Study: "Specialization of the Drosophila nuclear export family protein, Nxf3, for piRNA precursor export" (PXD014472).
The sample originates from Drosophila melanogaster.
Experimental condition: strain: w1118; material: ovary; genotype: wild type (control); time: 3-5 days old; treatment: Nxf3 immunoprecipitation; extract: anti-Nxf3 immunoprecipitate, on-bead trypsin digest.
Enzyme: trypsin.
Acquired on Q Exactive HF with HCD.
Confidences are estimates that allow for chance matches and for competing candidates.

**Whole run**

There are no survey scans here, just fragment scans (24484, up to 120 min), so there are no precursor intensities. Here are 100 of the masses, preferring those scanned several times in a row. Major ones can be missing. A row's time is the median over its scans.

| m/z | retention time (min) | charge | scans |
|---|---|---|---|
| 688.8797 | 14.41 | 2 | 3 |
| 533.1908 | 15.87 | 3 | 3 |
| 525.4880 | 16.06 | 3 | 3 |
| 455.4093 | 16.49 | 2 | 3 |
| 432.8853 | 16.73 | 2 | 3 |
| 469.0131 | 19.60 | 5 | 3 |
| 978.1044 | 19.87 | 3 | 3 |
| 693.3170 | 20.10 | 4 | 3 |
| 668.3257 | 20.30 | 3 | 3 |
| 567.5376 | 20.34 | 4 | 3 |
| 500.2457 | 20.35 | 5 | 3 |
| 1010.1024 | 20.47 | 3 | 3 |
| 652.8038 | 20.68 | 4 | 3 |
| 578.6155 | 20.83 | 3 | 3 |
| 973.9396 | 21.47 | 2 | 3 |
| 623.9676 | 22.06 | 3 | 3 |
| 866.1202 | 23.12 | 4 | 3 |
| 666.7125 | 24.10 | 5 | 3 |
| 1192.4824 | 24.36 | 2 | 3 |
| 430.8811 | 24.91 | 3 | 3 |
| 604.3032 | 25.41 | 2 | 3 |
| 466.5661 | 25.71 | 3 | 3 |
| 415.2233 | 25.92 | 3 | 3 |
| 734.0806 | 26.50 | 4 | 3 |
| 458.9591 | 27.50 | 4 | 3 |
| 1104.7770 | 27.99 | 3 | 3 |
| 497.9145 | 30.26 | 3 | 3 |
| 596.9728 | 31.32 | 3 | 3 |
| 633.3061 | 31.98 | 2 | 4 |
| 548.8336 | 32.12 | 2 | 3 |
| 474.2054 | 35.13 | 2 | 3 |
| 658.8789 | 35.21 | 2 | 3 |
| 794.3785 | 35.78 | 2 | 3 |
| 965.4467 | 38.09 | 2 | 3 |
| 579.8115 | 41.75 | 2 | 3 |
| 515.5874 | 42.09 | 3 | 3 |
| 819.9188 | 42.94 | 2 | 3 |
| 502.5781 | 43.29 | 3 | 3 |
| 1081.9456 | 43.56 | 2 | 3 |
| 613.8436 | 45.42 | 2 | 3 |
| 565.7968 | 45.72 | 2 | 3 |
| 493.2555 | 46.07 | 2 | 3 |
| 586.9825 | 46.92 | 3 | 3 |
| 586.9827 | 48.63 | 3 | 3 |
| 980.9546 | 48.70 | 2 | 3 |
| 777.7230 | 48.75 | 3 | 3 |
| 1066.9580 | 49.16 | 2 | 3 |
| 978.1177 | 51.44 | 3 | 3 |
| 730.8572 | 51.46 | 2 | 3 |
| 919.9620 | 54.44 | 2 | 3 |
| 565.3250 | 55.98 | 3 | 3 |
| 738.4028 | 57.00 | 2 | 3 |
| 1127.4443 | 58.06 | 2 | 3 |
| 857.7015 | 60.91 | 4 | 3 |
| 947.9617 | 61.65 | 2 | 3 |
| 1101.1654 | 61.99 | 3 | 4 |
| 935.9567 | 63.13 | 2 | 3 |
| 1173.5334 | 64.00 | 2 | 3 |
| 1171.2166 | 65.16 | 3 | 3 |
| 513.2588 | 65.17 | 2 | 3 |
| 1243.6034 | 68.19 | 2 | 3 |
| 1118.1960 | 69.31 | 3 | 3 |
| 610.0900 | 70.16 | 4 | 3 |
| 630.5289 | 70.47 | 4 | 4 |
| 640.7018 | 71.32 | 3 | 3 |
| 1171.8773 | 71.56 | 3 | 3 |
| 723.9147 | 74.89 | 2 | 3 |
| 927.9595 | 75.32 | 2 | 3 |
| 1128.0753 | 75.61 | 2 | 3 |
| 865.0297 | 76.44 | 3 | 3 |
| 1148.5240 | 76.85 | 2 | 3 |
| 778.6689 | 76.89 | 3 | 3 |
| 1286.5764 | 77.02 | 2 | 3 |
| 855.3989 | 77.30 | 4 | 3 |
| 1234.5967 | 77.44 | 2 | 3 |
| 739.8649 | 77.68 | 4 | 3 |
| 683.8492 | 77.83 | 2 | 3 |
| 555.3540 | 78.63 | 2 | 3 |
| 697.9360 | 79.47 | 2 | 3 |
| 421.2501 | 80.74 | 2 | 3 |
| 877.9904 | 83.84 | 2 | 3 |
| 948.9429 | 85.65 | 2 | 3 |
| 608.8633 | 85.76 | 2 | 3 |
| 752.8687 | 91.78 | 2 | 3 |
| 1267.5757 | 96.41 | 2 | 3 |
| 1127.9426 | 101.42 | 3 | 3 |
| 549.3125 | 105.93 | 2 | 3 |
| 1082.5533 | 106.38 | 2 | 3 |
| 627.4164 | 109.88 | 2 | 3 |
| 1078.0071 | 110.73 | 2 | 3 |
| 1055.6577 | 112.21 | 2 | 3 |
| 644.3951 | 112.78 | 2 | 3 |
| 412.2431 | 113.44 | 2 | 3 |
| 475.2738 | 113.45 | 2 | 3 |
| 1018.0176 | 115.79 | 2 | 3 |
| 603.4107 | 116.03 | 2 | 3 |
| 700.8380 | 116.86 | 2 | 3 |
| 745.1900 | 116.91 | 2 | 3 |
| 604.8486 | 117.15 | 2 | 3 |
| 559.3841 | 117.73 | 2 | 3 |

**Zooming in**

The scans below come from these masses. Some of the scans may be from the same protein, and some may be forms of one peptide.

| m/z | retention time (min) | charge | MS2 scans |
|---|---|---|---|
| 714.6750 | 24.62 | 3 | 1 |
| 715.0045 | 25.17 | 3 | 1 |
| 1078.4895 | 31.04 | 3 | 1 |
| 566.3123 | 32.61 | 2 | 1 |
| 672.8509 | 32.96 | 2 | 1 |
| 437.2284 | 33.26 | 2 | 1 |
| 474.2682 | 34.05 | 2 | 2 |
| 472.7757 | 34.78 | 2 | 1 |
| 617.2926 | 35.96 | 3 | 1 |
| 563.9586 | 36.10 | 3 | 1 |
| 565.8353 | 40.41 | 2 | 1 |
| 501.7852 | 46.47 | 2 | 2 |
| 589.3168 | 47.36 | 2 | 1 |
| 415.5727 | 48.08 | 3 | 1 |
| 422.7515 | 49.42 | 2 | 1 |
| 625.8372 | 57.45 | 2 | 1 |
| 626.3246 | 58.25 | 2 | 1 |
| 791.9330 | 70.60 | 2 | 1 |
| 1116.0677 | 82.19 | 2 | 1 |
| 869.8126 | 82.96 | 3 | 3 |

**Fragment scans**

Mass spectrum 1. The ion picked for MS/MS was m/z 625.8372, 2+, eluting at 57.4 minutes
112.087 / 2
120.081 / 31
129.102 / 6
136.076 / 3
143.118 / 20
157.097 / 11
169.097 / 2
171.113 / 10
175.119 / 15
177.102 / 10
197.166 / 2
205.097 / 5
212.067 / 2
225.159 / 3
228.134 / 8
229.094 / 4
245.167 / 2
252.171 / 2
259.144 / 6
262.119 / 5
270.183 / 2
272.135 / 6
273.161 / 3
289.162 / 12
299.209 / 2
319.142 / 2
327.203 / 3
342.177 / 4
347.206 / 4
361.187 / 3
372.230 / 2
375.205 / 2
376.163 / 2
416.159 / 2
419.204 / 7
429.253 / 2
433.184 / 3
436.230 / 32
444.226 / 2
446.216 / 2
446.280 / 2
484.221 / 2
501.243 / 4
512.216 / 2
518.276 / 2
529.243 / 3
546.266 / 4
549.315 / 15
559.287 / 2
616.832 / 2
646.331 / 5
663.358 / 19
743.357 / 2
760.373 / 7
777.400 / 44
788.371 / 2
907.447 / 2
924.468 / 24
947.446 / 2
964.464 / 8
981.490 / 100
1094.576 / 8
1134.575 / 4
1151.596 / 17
Candidate sequences:
* VGIGFNNIFNR, confident
Fragment ions: 981.490: y8, 777.400: y6, 436.230: y3, 120.081: imm F, 924.468: y7, 143.118: int(GI-CO), 663.358: y5, 1151.596: y10, 175.119: y1, 549.315: y4, 289.162: y2, 157.097: b2, 177.102: int(GF-CO), 171.113: int(GI), 964.464: y8-NH3, 1094.576: y9, 228.134: int(NI), 419.204: y3-NH3, 760.373: y6-NH3, 129.102: a2, 272.135: y2-NH3, 262.119: int(FN), 205.097: int(GF), 646.331: y5-NH3, 229.094: int(NN), 342.177: int(NNI), 1134.575: y10-NH3, 327.203: b4, 433.184: int(GFNN), 376.163: int(FNN), 270.183: b3, 616.832: parent-H2O(2+), 299.209: a4, 375.205: int(NIF), 319.142: int(GFN), 907.447: y7-NH3, 252.171: b3-H2O, 112.087: imm R-NH3

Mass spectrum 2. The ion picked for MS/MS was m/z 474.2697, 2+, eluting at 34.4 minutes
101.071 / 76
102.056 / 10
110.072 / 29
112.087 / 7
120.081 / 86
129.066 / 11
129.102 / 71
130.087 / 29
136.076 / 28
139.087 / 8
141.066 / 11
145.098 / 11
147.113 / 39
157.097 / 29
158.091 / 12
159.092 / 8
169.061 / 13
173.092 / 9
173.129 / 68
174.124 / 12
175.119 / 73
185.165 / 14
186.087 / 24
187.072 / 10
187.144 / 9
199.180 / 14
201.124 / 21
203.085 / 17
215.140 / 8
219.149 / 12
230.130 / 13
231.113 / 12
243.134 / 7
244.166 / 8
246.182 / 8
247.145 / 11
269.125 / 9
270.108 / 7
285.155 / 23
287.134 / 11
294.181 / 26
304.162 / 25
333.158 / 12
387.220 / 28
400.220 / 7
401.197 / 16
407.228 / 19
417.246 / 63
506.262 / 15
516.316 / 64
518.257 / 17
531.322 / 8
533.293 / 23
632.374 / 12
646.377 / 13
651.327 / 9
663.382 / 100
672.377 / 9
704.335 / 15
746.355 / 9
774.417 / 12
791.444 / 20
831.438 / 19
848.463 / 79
Candidate sequences:
* VGQFVIER, confident
Fragment ions: 663.382: y5, 120.081: imm F, 848.463: y7, 101.071: imm Q, 175.119: y1, 129.102: a2, 516.316: y4, 417.246: y3, 157.097: b2, 387.220: y6-H2O(2+), 304.162: y2, 186.087: int(GQ), 285.155: b3, 791.444: y6, 831.438: y7-NH3, 219.149: int(FV-CO), 158.091: y1-NH3, 333.158: int(GQF), 774.417: y6-NH3, 247.145: int(FV), 287.134: y2-NH3, 102.056: imm E, 215.140: int(IE-CO), 139.087: b2-H2O, 400.220: y3-NH3, 112.087: imm R-NH3, 243.134: int(IE)

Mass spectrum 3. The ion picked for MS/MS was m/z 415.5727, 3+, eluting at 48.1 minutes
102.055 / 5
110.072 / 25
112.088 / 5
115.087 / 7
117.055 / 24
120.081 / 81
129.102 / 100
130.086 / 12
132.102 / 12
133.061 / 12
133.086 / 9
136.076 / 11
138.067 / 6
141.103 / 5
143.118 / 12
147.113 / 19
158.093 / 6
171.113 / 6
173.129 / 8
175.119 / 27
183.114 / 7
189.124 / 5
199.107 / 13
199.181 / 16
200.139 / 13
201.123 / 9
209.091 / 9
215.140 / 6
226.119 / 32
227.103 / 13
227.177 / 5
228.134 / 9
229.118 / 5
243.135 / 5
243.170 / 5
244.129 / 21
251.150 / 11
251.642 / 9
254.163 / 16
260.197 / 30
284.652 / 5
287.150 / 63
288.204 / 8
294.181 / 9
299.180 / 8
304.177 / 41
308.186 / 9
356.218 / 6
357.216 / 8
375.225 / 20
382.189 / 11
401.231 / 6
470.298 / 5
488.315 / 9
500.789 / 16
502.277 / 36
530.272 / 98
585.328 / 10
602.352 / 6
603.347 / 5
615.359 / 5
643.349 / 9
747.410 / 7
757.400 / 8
Candidate sequences:
* FRPEINLDKL, confident
Fragment ions: 530.272: b4, 120.081: imm F, 287.150: b2-NH3, 304.177: b2, 502.277: a4, 260.197: y2, 375.225: y3, 132.102: y1, 585.328: y5-NH3, 757.400: b6, 357.216: y3-H2O, 602.352: y5, 401.231: b3, 102.055: imm E, 112.088: imm R-NH3, 470.298: y4-H2O, 243.170: y2-NH3

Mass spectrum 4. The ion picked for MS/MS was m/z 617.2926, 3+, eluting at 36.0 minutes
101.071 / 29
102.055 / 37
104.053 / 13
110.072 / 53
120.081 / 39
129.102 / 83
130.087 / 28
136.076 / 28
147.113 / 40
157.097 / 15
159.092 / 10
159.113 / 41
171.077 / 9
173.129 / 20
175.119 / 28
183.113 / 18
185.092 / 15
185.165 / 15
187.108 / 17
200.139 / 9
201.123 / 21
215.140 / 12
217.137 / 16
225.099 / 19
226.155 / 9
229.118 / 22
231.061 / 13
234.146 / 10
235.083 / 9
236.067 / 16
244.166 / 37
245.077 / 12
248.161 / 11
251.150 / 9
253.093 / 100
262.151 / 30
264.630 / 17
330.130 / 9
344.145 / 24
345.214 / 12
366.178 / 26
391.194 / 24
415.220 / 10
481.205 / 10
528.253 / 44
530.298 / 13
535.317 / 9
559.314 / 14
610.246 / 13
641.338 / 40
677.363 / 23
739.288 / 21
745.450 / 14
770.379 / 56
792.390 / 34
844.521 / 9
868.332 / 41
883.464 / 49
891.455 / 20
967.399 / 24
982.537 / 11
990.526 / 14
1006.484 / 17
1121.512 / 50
Candidate sequences:
* DHIDEEEVIELHESR, confident
Fragment ions: 253.093: b2, 770.379: y6, 110.072: imm H, 883.464: y7, 528.253: y4, 868.332: b7, 641.338: y5, 102.055: imm E, 262.151: y2, 175.119: y1, 366.178: b3, 967.399: b8, 391.194: y3, 229.118: int(ID), 739.288: b6, 201.123: int(ID-CO), 225.099: a2, 264.630: y4(2+), 610.246: b5, 245.077: int(DE), 982.537: y8, 481.205: b4, 235.083: b2-H2O, 251.150: int(HI)

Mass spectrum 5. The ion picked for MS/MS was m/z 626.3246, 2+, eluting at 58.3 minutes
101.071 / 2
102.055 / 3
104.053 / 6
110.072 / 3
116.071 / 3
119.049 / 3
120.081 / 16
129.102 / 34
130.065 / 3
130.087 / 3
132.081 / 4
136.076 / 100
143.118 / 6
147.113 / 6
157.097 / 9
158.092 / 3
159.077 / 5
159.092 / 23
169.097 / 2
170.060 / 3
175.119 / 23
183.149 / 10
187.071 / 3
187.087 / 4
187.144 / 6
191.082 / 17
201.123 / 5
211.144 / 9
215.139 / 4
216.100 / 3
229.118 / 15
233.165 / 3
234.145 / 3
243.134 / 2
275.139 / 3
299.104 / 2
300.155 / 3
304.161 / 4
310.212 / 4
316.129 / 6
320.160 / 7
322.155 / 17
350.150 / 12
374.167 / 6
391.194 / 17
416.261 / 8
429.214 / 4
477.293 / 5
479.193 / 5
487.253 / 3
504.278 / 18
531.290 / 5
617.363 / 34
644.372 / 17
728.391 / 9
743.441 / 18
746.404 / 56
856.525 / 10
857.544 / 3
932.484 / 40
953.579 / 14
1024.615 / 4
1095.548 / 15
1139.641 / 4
Candidate sequences:
* GVYWELLSER, confident
Fragment ions: 136.076: imm Y, 746.404: y6, 932.484: y7, 617.363: y5, 129.102: a2, 175.119: y1, 159.092: imm W, 504.278: y4, 391.194: y3, 322.155: int(YW-CO), 1095.548: y8, 350.150: int(YW), 728.391: y6-H2O, 157.097: b2, 320.160: b3, 316.129: int(WE), 374.167: y3-NH3, 479.193: int(YWE), 201.123: int(LS), 304.161: y2, 429.214: int(WEL), 215.139: int(EL-CO), 102.055: imm E, 158.092: y1-NH3, 487.253: y4-NH3, 243.134: int(EL)

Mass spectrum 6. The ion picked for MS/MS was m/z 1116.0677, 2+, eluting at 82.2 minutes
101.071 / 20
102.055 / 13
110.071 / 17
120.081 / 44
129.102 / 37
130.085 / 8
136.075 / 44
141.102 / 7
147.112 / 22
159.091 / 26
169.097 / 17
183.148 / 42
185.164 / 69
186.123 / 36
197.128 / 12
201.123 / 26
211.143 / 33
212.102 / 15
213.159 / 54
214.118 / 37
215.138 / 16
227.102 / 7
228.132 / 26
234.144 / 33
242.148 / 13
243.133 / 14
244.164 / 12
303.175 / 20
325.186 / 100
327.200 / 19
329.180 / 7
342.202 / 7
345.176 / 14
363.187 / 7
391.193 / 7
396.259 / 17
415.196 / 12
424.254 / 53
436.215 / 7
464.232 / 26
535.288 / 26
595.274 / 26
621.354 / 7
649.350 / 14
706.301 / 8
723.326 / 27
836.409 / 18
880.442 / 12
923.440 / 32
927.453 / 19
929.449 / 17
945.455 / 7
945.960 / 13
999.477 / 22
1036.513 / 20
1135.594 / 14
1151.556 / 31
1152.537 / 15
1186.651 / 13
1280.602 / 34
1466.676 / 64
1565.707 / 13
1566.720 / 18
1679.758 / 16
Candidate sequences:
* VIEPLNVWEDLSLQMTESK, confident
Fragment ions: 325.186: int(PLN), 185.164: a2, 1466.676: y12, 213.159: b2, 424.254: int(PLNV), 129.102: y1-H2O, 1280.602: y11, 234.144: y2, 923.440: y8, 1151.556: y10, 723.326: y6, 595.274: y5, 464.232: y4, 159.091: imm W, 147.112: y1, 101.071: imm Q, 327.200: int(LNV), 836.409: y7, 649.350: b6-NH3, 345.176: y3-H2O, 102.055: imm E, 945.960: y16(2+)+i, 415.196: int(VWE), 130.085: y1-NH3, 706.301: y6-NH3, 342.202: b3, 329.180: int(SLQ), 363.187: y3, 945.455: y16(2+)

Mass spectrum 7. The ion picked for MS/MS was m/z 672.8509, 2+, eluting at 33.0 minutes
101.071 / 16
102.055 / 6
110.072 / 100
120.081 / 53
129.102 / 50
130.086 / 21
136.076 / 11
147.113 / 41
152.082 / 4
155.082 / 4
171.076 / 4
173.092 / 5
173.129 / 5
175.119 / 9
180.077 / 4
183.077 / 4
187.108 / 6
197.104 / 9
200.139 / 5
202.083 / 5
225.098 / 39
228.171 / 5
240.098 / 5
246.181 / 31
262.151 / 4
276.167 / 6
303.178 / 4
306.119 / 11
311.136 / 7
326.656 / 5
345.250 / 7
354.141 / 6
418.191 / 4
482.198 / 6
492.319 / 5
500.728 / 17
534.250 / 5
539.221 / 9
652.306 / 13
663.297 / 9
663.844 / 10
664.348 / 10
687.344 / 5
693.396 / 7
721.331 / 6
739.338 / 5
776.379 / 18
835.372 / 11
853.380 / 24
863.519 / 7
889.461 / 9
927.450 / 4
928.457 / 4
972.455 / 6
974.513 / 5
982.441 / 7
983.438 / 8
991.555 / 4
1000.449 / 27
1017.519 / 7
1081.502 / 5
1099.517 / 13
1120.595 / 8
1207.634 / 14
Candidate sequences:
* HSEQGLSNFVVK, confident
Fragment ions: 110.072: imm H, 120.081: imm F, 129.102: y1-H2O, 147.113: y1, 225.098: b2, 246.181: y2, 1000.449: b9, 853.380: b8, 130.086: y1-NH3, 500.728: b9(2+), 101.071: imm Q, 1207.634: y11, 652.306: b6, 1099.517: b10, 835.372: b8-H2O, 664.348: parent-H2O(2+)+i, 663.844: parent-H2O(2+), 539.221: b5, 197.104: a2, 983.438: b9-H2O+i, 1120.595: y10, 345.250: y3, 982.441: b9-H2O, 693.396: y6, 972.455: a9, 482.198: b4, 354.141: b3, 102.055: imm E, 721.331: b7-H2O, 228.171: y2-H2O, 202.083: int(SN), 326.656: b6(2+), 1081.502: b10-H2O, 492.319: y4, 739.338: b7, 991.555: y9, 418.191: b8-H2O(2+)

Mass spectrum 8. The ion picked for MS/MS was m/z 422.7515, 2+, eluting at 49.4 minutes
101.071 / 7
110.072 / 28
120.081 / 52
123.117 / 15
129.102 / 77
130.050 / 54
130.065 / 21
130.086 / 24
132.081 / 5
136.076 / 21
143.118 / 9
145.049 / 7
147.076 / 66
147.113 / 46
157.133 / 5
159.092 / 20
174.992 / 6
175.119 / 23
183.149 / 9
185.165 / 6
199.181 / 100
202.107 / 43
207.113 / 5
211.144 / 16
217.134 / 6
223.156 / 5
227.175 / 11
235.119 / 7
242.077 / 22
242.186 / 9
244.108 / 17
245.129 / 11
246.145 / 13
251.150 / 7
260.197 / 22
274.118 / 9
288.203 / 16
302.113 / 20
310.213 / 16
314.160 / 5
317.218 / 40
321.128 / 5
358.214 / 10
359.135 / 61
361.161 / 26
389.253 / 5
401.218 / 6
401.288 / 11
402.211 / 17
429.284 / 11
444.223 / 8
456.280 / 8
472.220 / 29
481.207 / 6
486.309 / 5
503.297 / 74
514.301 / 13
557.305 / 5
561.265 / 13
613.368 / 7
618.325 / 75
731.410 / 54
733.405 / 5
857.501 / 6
Candidate sequences:
* LLDWGIK, confident
Fragment ions: 199.181: a2, 129.102: y1-H2O, 618.325: y5, 503.297: y4, 359.135: int(DWG), 731.410: y6, 147.113: y1, 317.218: y3, 472.220: int(LDWG), 130.086: y1-NH3, 260.197: y2, 159.092: imm W, 227.175: b2, 242.186: y2-H2O

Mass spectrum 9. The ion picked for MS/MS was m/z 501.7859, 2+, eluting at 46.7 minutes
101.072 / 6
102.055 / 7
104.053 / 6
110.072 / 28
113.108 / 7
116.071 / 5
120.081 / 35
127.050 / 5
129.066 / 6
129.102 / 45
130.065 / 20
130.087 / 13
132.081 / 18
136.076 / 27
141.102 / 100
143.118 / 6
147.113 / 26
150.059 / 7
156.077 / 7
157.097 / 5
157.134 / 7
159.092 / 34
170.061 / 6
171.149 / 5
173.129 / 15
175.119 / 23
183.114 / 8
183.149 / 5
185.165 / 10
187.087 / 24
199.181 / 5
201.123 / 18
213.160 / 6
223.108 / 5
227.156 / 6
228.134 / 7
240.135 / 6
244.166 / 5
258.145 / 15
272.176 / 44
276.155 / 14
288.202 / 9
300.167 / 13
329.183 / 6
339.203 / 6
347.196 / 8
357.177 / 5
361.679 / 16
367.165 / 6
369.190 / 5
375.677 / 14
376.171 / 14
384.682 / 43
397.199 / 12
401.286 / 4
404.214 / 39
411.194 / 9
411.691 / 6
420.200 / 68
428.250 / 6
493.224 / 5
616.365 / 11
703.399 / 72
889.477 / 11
Candidate sequences:
* LWSLVGAEK, confident
Fragment ions: 703.399: y7, 129.102: y1-H2O, 272.176: a2, 404.214: y4, 159.092: imm W, 147.113: y1, 258.145: y2-H2O, 276.155: y2, 130.087: y1-NH3, 300.167: b2, 889.477: y8, 616.365: y6, 347.196: y3, 102.055: imm E, 228.134: int(VGA), 329.183: y3-H2O, 369.190: b3-H2O, 357.177: int(VGAE)

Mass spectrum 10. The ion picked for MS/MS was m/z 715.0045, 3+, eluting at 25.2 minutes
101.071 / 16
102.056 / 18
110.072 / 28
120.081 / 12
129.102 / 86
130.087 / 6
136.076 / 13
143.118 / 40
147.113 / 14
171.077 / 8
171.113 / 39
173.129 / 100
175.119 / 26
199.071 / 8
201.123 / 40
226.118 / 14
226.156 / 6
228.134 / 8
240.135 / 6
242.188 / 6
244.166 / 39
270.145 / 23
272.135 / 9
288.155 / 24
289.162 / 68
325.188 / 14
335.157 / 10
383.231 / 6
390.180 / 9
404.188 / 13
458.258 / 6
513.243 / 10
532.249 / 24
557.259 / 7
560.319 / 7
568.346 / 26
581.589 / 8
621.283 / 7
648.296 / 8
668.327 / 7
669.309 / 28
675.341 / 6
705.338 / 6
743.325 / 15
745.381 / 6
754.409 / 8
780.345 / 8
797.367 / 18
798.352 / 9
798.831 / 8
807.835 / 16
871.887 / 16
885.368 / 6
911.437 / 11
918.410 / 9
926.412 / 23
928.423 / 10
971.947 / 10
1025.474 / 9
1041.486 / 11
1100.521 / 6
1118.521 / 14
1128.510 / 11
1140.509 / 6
Candidate sequences:
* SISLKEEDTDVEQHQN[+0.9840]NR, confident
Fragment ions: 173.129: a2, 289.162: y2, 201.123: b2, 110.072: imm H, 669.309: y5, 175.119: y1, 288.155: b3, 532.249: y4, 270.145: b3-H2O, 926.412: y7, 102.056: imm E, 797.367: y6, 101.071: imm Q, 807.835: y13(2+), 871.887: y14(2+), 743.325: y12(2+), 1118.521: b10, 404.188: y3, 335.157: y5(2+), 928.423: y15(2+), 513.243: y8(2+), 971.947: y16(2+), 272.135: y2-NH3, 1025.474: y8, 798.831: y13-H2O(2+), 648.296: y16(3+), 780.345: y6-NH3, 621.283: y10(2+), 242.188: int(LK), 1100.521: b10-H2O, 458.258: int(SLKE), 383.231: b4-H2O, 1140.509: y9

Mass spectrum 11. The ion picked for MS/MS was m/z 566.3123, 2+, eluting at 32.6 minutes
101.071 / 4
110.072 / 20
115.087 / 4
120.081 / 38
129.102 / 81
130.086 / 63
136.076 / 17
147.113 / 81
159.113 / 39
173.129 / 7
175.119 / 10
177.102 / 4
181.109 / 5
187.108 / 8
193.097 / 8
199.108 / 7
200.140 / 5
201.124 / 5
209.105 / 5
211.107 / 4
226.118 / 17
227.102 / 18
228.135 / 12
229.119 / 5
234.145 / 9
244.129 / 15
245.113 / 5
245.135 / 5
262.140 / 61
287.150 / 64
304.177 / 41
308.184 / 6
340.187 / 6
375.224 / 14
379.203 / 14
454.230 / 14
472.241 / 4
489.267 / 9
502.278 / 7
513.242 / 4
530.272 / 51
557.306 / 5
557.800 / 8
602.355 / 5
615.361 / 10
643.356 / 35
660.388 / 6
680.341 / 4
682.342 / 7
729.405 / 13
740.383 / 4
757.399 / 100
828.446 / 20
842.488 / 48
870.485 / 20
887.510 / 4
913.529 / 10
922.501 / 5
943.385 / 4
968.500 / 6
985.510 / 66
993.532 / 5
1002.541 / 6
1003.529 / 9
Against scan 3, this peptide measures about 113.09 Da lighter. Recurring here: scan 3's b2, b4 and b6. Moved by the same mass: that scan's y2 to 147.113 (y1 here), y3 to 262.140 (y2 here), y5 to 489.267 (y4 here).
Candidate sequences:
* FRPEINLDK, confident
Fragment ions: 757.399: b6, 147.113: y1, 129.102: y1-H2O, 985.510: b8, 287.150: b2-NH3, 130.086: y1-NH3, 262.140: y2, 530.272: b4, 842.488: a7, 304.177: b2, 120.081: imm F, 643.356: b5, 828.446: y7, 870.485: b7, 227.102: int(PE), 244.129: y2-H2O, 375.224: y3, 454.230: int(PEIN), 379.203: b6(2+), 729.405: a6, 228.135: int(IN), 615.361: a5, 489.267: y4, 557.800: parent-NH3(2+), 502.278: a4, 682.342: int(PEINLD), 199.108: int(PE-CO), 340.187: int(PEI), 201.124: int(LD-CO), 229.119: int(LD), 245.135: y4(2+), 557.306: parent-H2O(2+), 602.355: y5, 200.140: int(IN-CO), 245.113: y2-NH3, 472.241: y4-NH3, 513.242: b4-NH3

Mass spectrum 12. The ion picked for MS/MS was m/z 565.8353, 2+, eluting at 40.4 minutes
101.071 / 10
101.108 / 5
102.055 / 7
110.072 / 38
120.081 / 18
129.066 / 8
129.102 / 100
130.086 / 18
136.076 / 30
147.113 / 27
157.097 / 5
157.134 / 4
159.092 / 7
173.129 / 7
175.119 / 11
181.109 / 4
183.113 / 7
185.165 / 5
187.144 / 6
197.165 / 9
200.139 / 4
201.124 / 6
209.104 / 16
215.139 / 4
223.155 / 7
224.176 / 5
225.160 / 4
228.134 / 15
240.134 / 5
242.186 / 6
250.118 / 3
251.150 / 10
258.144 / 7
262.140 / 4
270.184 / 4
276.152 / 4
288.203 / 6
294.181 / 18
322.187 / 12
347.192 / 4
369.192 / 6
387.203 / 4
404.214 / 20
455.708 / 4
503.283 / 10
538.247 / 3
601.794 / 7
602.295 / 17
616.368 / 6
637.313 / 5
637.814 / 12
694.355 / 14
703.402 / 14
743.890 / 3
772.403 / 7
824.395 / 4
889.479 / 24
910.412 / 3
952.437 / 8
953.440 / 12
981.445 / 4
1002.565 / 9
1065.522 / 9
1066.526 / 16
Compared with scan 9, this peptide measures about 128.10 Da heavier. Recurring here: scan 9's y1, y3, y4, y6, y7 and y8.
Candidate sequences:
* KLWSLVGAEK, confident
Fragment ions: 129.102: y1-H2O, 147.113: y1, 889.479: y8, 404.214: y4, 130.086: y1-NH3, 228.134: int(VGA), 703.402: y7, 503.283: y5, 1002.565: y9, 258.144: y2-H2O, 159.092: imm W, 102.055: imm E, 369.192: int(LWS-H2O), 242.186: b2, 616.368: y6, 101.108: a1, 224.176: b2-H2O, 270.184: int(LVG), 387.203: int(LWS), 347.192: y3, 225.160: b2-NH3

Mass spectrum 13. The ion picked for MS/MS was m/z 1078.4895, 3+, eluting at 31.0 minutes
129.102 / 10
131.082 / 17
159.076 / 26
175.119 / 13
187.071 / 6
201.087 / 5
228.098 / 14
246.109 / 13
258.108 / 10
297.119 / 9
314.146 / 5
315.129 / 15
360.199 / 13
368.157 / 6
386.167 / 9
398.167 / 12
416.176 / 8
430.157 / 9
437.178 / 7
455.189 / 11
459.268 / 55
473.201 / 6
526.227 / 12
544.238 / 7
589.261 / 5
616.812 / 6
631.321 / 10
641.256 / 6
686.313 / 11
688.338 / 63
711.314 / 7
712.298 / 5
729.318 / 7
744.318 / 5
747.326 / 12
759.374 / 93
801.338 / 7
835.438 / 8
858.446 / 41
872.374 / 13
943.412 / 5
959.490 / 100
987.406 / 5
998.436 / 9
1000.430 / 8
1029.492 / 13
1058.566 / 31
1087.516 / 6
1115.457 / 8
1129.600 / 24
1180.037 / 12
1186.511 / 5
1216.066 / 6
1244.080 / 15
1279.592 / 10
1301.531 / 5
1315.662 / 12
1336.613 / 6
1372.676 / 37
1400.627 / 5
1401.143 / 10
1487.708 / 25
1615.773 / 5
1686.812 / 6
Candidate sequences:
* SASSTGANAGAGEDGKADAQN[+0.9840]GGEAVTVAGGDVGGAR, confident
Fragment ions: 959.490: y11, 759.374: y9, 688.338: y8, 459.268: y5, 858.446: y10, 1372.676: y16, 1058.566: y12, 159.076: b2, 1487.708: y17, 1129.600: y13, 131.082: a2, 315.129: b4-H2O, 1244.080: y28(2+), 228.098: b3-H2O, 1029.492: y23(2+), 246.109: b3, 360.199: y4, 175.119: y1, 747.326: b9, 1180.037: y26(2+), 1315.662: y15, 258.108: int(AGE), 631.321: y7, 1279.592: y29(2+), 386.167: int(ADAQ), 430.157: int(DAQN[+0.9840]), 416.176: b5-H2O, 544.238: b7-H2O, 801.338: b19-NH3(2+), 729.318: b9-H2O, 187.071: int(GE), 1336.613: y30(2+), 473.201: b6-H2O, 1686.812: y19, 314.146: int(GANA), 201.087: int(EA), 1615.773: y18

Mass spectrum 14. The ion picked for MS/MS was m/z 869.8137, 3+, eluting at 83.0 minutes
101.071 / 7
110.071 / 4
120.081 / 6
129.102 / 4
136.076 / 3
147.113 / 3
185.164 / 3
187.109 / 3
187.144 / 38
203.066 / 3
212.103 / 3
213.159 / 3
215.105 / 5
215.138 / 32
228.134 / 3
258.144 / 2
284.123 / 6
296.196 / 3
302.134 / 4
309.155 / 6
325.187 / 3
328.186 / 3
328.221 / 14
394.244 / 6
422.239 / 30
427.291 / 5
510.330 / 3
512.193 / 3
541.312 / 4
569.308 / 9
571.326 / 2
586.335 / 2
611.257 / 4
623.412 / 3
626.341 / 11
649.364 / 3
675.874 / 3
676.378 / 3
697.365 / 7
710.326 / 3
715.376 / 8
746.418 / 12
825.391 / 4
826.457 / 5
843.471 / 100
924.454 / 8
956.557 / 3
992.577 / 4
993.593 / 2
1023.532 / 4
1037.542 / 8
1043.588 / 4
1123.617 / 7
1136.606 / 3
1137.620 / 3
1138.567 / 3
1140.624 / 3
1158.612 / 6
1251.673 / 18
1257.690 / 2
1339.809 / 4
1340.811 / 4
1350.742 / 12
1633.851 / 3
Candidate sequences:
* TIIVTIVHDMQVVDSLPPNLFQK, confident
Fragment ions: 843.471: y7, 187.144: a2, 215.138: b2, 422.239: y3, 1251.673: b11, 328.221: b3, 746.418: y6, 1350.742: b12, 626.341: b11(2+), 569.308: int(PPNLF), 1123.617: b10, 101.071: imm Q, 697.365: int(PPNLFQ), 284.123: int(VDS-H2O), 309.155: int(PPN), 1158.612: y10, 120.081: imm F, 427.291: b4, 992.577: b9, 129.102: y1-H2O, 110.071: imm H, 1043.588: y9, 302.134: int(VDS), 212.103: int(PN), 325.187: y5(2+), 512.193: int(HDMQ), 203.066: int(DS), 147.113: y1, 213.159: int(IV), 676.378: b12(2+)+i, 185.164: int(IV-CO), 623.412: b6-H2O, 1633.851: b15-H2O, 510.330: b5-H2O, 649.364: y5, 956.557: y8, 228.134: int(QV), 675.874: b12(2+), 1257.690: y11, 258.144: y2-NH3

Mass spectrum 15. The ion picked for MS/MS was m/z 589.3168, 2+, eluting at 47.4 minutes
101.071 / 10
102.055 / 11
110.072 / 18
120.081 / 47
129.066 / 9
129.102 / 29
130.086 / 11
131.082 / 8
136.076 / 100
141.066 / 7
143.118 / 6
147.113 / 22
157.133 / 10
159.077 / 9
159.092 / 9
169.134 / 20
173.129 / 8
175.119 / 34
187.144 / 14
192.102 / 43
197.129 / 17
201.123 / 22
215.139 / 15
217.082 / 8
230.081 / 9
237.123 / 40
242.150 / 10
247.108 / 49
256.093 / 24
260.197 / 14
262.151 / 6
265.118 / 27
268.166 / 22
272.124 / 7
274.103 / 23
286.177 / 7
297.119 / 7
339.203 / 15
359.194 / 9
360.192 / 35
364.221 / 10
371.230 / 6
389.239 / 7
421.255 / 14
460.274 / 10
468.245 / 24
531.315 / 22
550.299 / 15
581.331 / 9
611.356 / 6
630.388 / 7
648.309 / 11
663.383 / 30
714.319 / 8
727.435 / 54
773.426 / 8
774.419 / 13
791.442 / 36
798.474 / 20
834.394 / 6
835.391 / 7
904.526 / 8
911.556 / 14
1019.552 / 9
Candidate sequences:
* ASDIQLEFVR, confident
Fragment ions: 120.081: imm F, 791.442: y6, 175.119: y1, 663.383: y5, 256.093: b3-H2O, 274.103: b3, 550.299: y4, 421.255: y3, 774.419: y6-NH3, 102.055: imm E, 101.071: imm Q, 159.077: b2, 1019.552: y8, 904.526: y7, 131.082: a2, 773.426: y6-H2O, 141.066: b2-H2O
Apparently also in the isolation window: YTLAPVAAELK, 2+, precursor 588.34. Ions: 147.113: y1, 260.197: y2, 265.118: b2, 389.239: y3, 460.274: y4, 531.315: y5, 727.435: y7, 798.474: y8, 911.556: y9

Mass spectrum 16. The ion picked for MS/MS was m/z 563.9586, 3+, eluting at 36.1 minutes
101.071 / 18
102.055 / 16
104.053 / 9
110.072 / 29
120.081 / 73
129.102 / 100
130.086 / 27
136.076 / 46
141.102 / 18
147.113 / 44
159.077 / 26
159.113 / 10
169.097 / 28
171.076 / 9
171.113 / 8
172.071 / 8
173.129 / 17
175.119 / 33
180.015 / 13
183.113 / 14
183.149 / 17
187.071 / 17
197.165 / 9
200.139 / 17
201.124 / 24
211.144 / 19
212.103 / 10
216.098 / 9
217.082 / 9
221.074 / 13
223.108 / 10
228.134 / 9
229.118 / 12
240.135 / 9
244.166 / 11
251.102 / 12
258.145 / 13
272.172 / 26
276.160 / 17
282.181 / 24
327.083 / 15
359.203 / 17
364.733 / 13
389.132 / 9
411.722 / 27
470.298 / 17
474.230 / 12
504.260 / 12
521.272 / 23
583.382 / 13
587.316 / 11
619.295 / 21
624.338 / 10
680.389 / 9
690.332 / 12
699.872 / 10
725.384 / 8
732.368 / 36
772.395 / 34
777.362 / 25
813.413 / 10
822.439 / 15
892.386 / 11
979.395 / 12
Candidate sequences:
* KIEVLNTDSADDIEK, confident
Fragment ions: 129.102: y1-H2O, 147.113: y1, 130.086: y1-NH3, 777.362: y7, 619.295: y5, 276.160: y2, 470.298: b4, 102.055: imm E, 583.382: b5, 258.145: y2-H2O, 504.260: y4, 690.332: y6, 892.386: y8

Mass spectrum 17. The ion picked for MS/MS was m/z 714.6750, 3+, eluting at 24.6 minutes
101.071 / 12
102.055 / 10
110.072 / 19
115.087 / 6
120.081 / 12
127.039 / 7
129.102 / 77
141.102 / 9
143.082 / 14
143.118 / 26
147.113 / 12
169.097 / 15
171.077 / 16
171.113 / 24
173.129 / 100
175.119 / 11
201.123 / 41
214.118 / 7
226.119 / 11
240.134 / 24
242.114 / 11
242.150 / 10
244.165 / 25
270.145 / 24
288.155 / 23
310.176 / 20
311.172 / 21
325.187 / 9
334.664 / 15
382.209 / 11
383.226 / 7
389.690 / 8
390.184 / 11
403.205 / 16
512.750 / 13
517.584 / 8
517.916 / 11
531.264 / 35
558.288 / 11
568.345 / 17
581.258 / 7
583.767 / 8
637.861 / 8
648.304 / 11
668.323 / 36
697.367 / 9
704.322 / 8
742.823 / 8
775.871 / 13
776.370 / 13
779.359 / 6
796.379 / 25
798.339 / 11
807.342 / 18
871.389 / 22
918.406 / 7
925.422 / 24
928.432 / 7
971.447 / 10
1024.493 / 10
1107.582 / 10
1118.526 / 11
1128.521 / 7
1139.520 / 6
Relative to scan 10, this peptide measures about 0.99 Da lighter. Shared peaks include that scan's b2, b3, b10 and y1. Moved by the same mass, divided by the ion's charge: scan 10's y3 to 403.205, y4 to 531.264, y5 to 668.323, y5(2+) to 334.664, y6 to 796.379.
Candidate sequences:
* SISLKEEDTDVEQHQNNR, confident
Fragment ions: 173.129: a2, 201.123: b2, 668.323: y5, 531.264: y4, 796.379: y6, 270.145: b3-H2O, 925.422: y7, 288.155: b3, 871.389: y14(2+), 110.072: imm H, 807.342: y13(2+), 403.205: y3, 334.664: y5(2+), 512.750: y8(2+), 101.071: imm Q, 175.119: y1, 1118.526: b10, 390.184: y6-NH3(2+), 798.339: y13-H2O(2+), 971.447: y16(2+), 1024.493: y8, 102.055: imm E, 742.823: y12(2+), 383.226: b4-H2O, 779.359: y6-NH3, 1139.520: y9

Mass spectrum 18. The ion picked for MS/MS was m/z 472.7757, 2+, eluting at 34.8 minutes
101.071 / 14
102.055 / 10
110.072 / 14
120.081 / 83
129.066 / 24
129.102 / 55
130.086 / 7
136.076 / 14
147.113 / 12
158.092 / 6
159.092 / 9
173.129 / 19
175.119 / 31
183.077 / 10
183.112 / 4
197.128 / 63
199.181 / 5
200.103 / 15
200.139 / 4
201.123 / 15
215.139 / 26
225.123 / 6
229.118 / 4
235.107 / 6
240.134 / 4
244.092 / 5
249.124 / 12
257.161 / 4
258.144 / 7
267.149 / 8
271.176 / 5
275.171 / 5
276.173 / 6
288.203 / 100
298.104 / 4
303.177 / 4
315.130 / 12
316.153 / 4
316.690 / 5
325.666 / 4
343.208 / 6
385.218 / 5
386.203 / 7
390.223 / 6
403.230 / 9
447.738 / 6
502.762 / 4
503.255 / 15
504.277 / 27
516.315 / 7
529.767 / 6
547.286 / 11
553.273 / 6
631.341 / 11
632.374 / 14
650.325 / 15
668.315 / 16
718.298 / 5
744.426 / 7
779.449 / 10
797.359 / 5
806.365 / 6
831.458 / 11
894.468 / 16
Candidate sequences:
* LSLDLQQK, tentative
* LSLDIQQK, tentative
Leucine and isoleucine cannot be told apart here.
Fragment ions (first sequence): 129.102: y1-H2O, 173.129: a2, 201.123: b2, 101.071: imm Q, 147.113: y1, 631.341: y5, 831.458: y7, 403.230: y3, 130.086: y1-NH3, 386.203: y3-NH3, 744.426: y6, 516.315: y4, 258.144: y2-NH3, 385.218: y3-H2O, 275.171: y2, 183.112: b2-H2O, 257.161: y2-H2O

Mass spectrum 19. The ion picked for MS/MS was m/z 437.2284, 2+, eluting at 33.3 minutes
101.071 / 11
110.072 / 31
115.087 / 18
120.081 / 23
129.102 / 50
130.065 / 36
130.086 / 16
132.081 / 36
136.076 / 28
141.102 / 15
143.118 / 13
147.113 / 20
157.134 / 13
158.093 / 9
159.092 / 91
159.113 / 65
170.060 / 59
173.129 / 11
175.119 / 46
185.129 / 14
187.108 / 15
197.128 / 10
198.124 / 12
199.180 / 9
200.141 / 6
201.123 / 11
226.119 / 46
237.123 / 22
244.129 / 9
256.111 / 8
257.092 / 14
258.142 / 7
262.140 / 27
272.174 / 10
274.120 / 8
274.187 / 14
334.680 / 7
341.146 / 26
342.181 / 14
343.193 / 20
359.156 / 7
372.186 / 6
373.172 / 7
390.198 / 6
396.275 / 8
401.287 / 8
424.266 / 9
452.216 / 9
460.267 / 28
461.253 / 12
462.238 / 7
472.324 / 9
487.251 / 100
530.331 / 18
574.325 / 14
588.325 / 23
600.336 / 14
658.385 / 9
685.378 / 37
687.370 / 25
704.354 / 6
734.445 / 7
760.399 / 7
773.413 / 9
Candidate sequences:
* WSLPQDK, confident
Fragment ions: 487.251: y4, 159.092: imm W, 129.102: y1-H2O, 262.140: y2, 341.146: int(PQD), 687.370: y6, 147.113: y1, 130.086: y1-NH3, 600.336: y5, 101.071: imm Q, 244.129: y4(2+), 274.120: b2, 256.111: b2-H2O, 373.172: y3-NH3, 390.198: y3, 372.186: y3-H2O

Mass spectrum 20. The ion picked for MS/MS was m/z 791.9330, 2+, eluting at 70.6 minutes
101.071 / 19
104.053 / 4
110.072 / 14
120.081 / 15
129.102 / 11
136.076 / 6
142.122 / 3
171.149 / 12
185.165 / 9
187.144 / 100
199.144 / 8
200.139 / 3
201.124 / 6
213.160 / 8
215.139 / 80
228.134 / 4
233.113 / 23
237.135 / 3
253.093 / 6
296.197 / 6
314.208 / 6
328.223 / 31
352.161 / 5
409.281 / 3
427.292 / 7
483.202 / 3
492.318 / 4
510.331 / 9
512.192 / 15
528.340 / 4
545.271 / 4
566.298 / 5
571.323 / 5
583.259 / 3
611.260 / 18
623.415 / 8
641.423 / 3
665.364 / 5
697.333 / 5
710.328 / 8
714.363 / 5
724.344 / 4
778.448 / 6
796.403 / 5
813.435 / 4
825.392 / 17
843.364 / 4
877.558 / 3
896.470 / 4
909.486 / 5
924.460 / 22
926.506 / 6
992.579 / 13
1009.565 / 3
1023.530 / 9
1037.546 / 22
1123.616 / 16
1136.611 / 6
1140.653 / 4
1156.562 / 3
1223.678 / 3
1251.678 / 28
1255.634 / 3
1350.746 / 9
Against scan 14, the neutral mass is about 1024.57 Da lighter. Recurring here: scan 14's b2, b3, b4, b9, b10, b11 and b12.
Candidate sequences:
* TIIVTIVHDMQVVD, confident
Fragment ions: 187.144: a2, 215.139: b2, 328.223: b3, 1251.678: b11, 233.113: y2, 101.071: imm Q, 1123.616: b10, 512.192: int(HDMQ), 110.072: imm H, 992.579: b9, 171.149: int(VV-CO), 185.165: int(IV-CO), 1350.746: b12, 510.331: b5-H2O, 199.144: int(VV), 213.160: int(IV), 623.415: b6-H2O, 427.292: b4, 253.093: int(HD), 296.197: int(IVT-H2O), 314.208: int(IVT), 201.124: int(VT), 352.161: int(VHD), 843.364: y7, 228.134: int(QV), 528.340: b5, 104.053: imm M, 877.558: b8, 641.423: b6, 200.139: int(QV-CO), 237.135: int(VH), 1223.678: a11, 409.281: b4-H2O, 1156.562: y10, 1255.634: y11, 483.202: int(VHDM)

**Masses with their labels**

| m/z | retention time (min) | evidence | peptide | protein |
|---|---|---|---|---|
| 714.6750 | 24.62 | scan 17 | SISLKEEDTDVEQHQNNR | lost |
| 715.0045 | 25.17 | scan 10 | SISLKEEDTDVEQHQN[+0.9840]NR | lost |
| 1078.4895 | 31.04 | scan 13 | SASSTGANAGAGEDGKADAQN[+0.9840]GGEAVTVAGGDVGGAR | lost |
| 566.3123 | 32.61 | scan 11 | FRPEINLDK | RpL27A |
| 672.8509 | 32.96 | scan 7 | HSEQGLSNFVVK | Jabba |
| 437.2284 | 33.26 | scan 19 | WSLPQDK | Jabba |
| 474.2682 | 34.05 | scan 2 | VGQFVIER | Jabba |
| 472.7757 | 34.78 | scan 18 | LSLDLQQK (I or L uncertain) | Dbp80 |
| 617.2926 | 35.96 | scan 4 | DHIDEEEVIELHESR | Jabba |
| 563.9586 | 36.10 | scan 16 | KIEVLNTDSADDIEK | Dbp80 |
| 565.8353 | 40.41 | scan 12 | KLWSLVGAEK | RpL27A |
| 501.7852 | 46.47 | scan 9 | LWSLVGAEK | RpL27A |
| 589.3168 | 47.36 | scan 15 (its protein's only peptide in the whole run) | ASDIQLEFVR | Ost48 (rests on one peptide) |
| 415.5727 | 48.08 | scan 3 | FRPEINLDKL | RpL27A |
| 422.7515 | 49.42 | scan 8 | LLDWGIK | Dbp80 |
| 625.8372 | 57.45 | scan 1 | VGIGFNNIFNR | lost |
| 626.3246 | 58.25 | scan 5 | GVYWELLSER | lost |
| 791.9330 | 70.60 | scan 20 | TIIVTIVHDMQVVD | lost |
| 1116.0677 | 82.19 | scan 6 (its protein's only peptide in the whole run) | VIEPLNVWEDLSLQMTESK | yin (rests on one peptide) |
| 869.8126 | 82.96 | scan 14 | TIIVTIVHDMQVVDSLPPNLFQK | lost |

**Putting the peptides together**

- Scans 1, 5, 10, 13, 14, 17 and 20: 6 peptides of LD30155p (lost, Q9VN21). These scans cover residues 50-60, 199-221, 247-256, 277-294 and 500-536 of its 545 residues.
- Scans 2, 4, 7 and 19: 4 peptides of Jabba, isoform C (Jabba, B7YZK5). These scans cover residues 18-32, 50-57, 71-77 and 189-200 of its 560 residues.
- Scans 3, 9, 11 and 12: 4 peptides of Large ribosomal subunit protein uL15 (RpL27A, P41092). These scans cover residues 70-87 of its 149 residues.
- Scans 8, 16 and 18: 3 peptides of DEAD-box helicase Dbp80 (Dbp80, O61305). These scans cover residues 56-63, 202-208 and 443-457 of its 460 residues.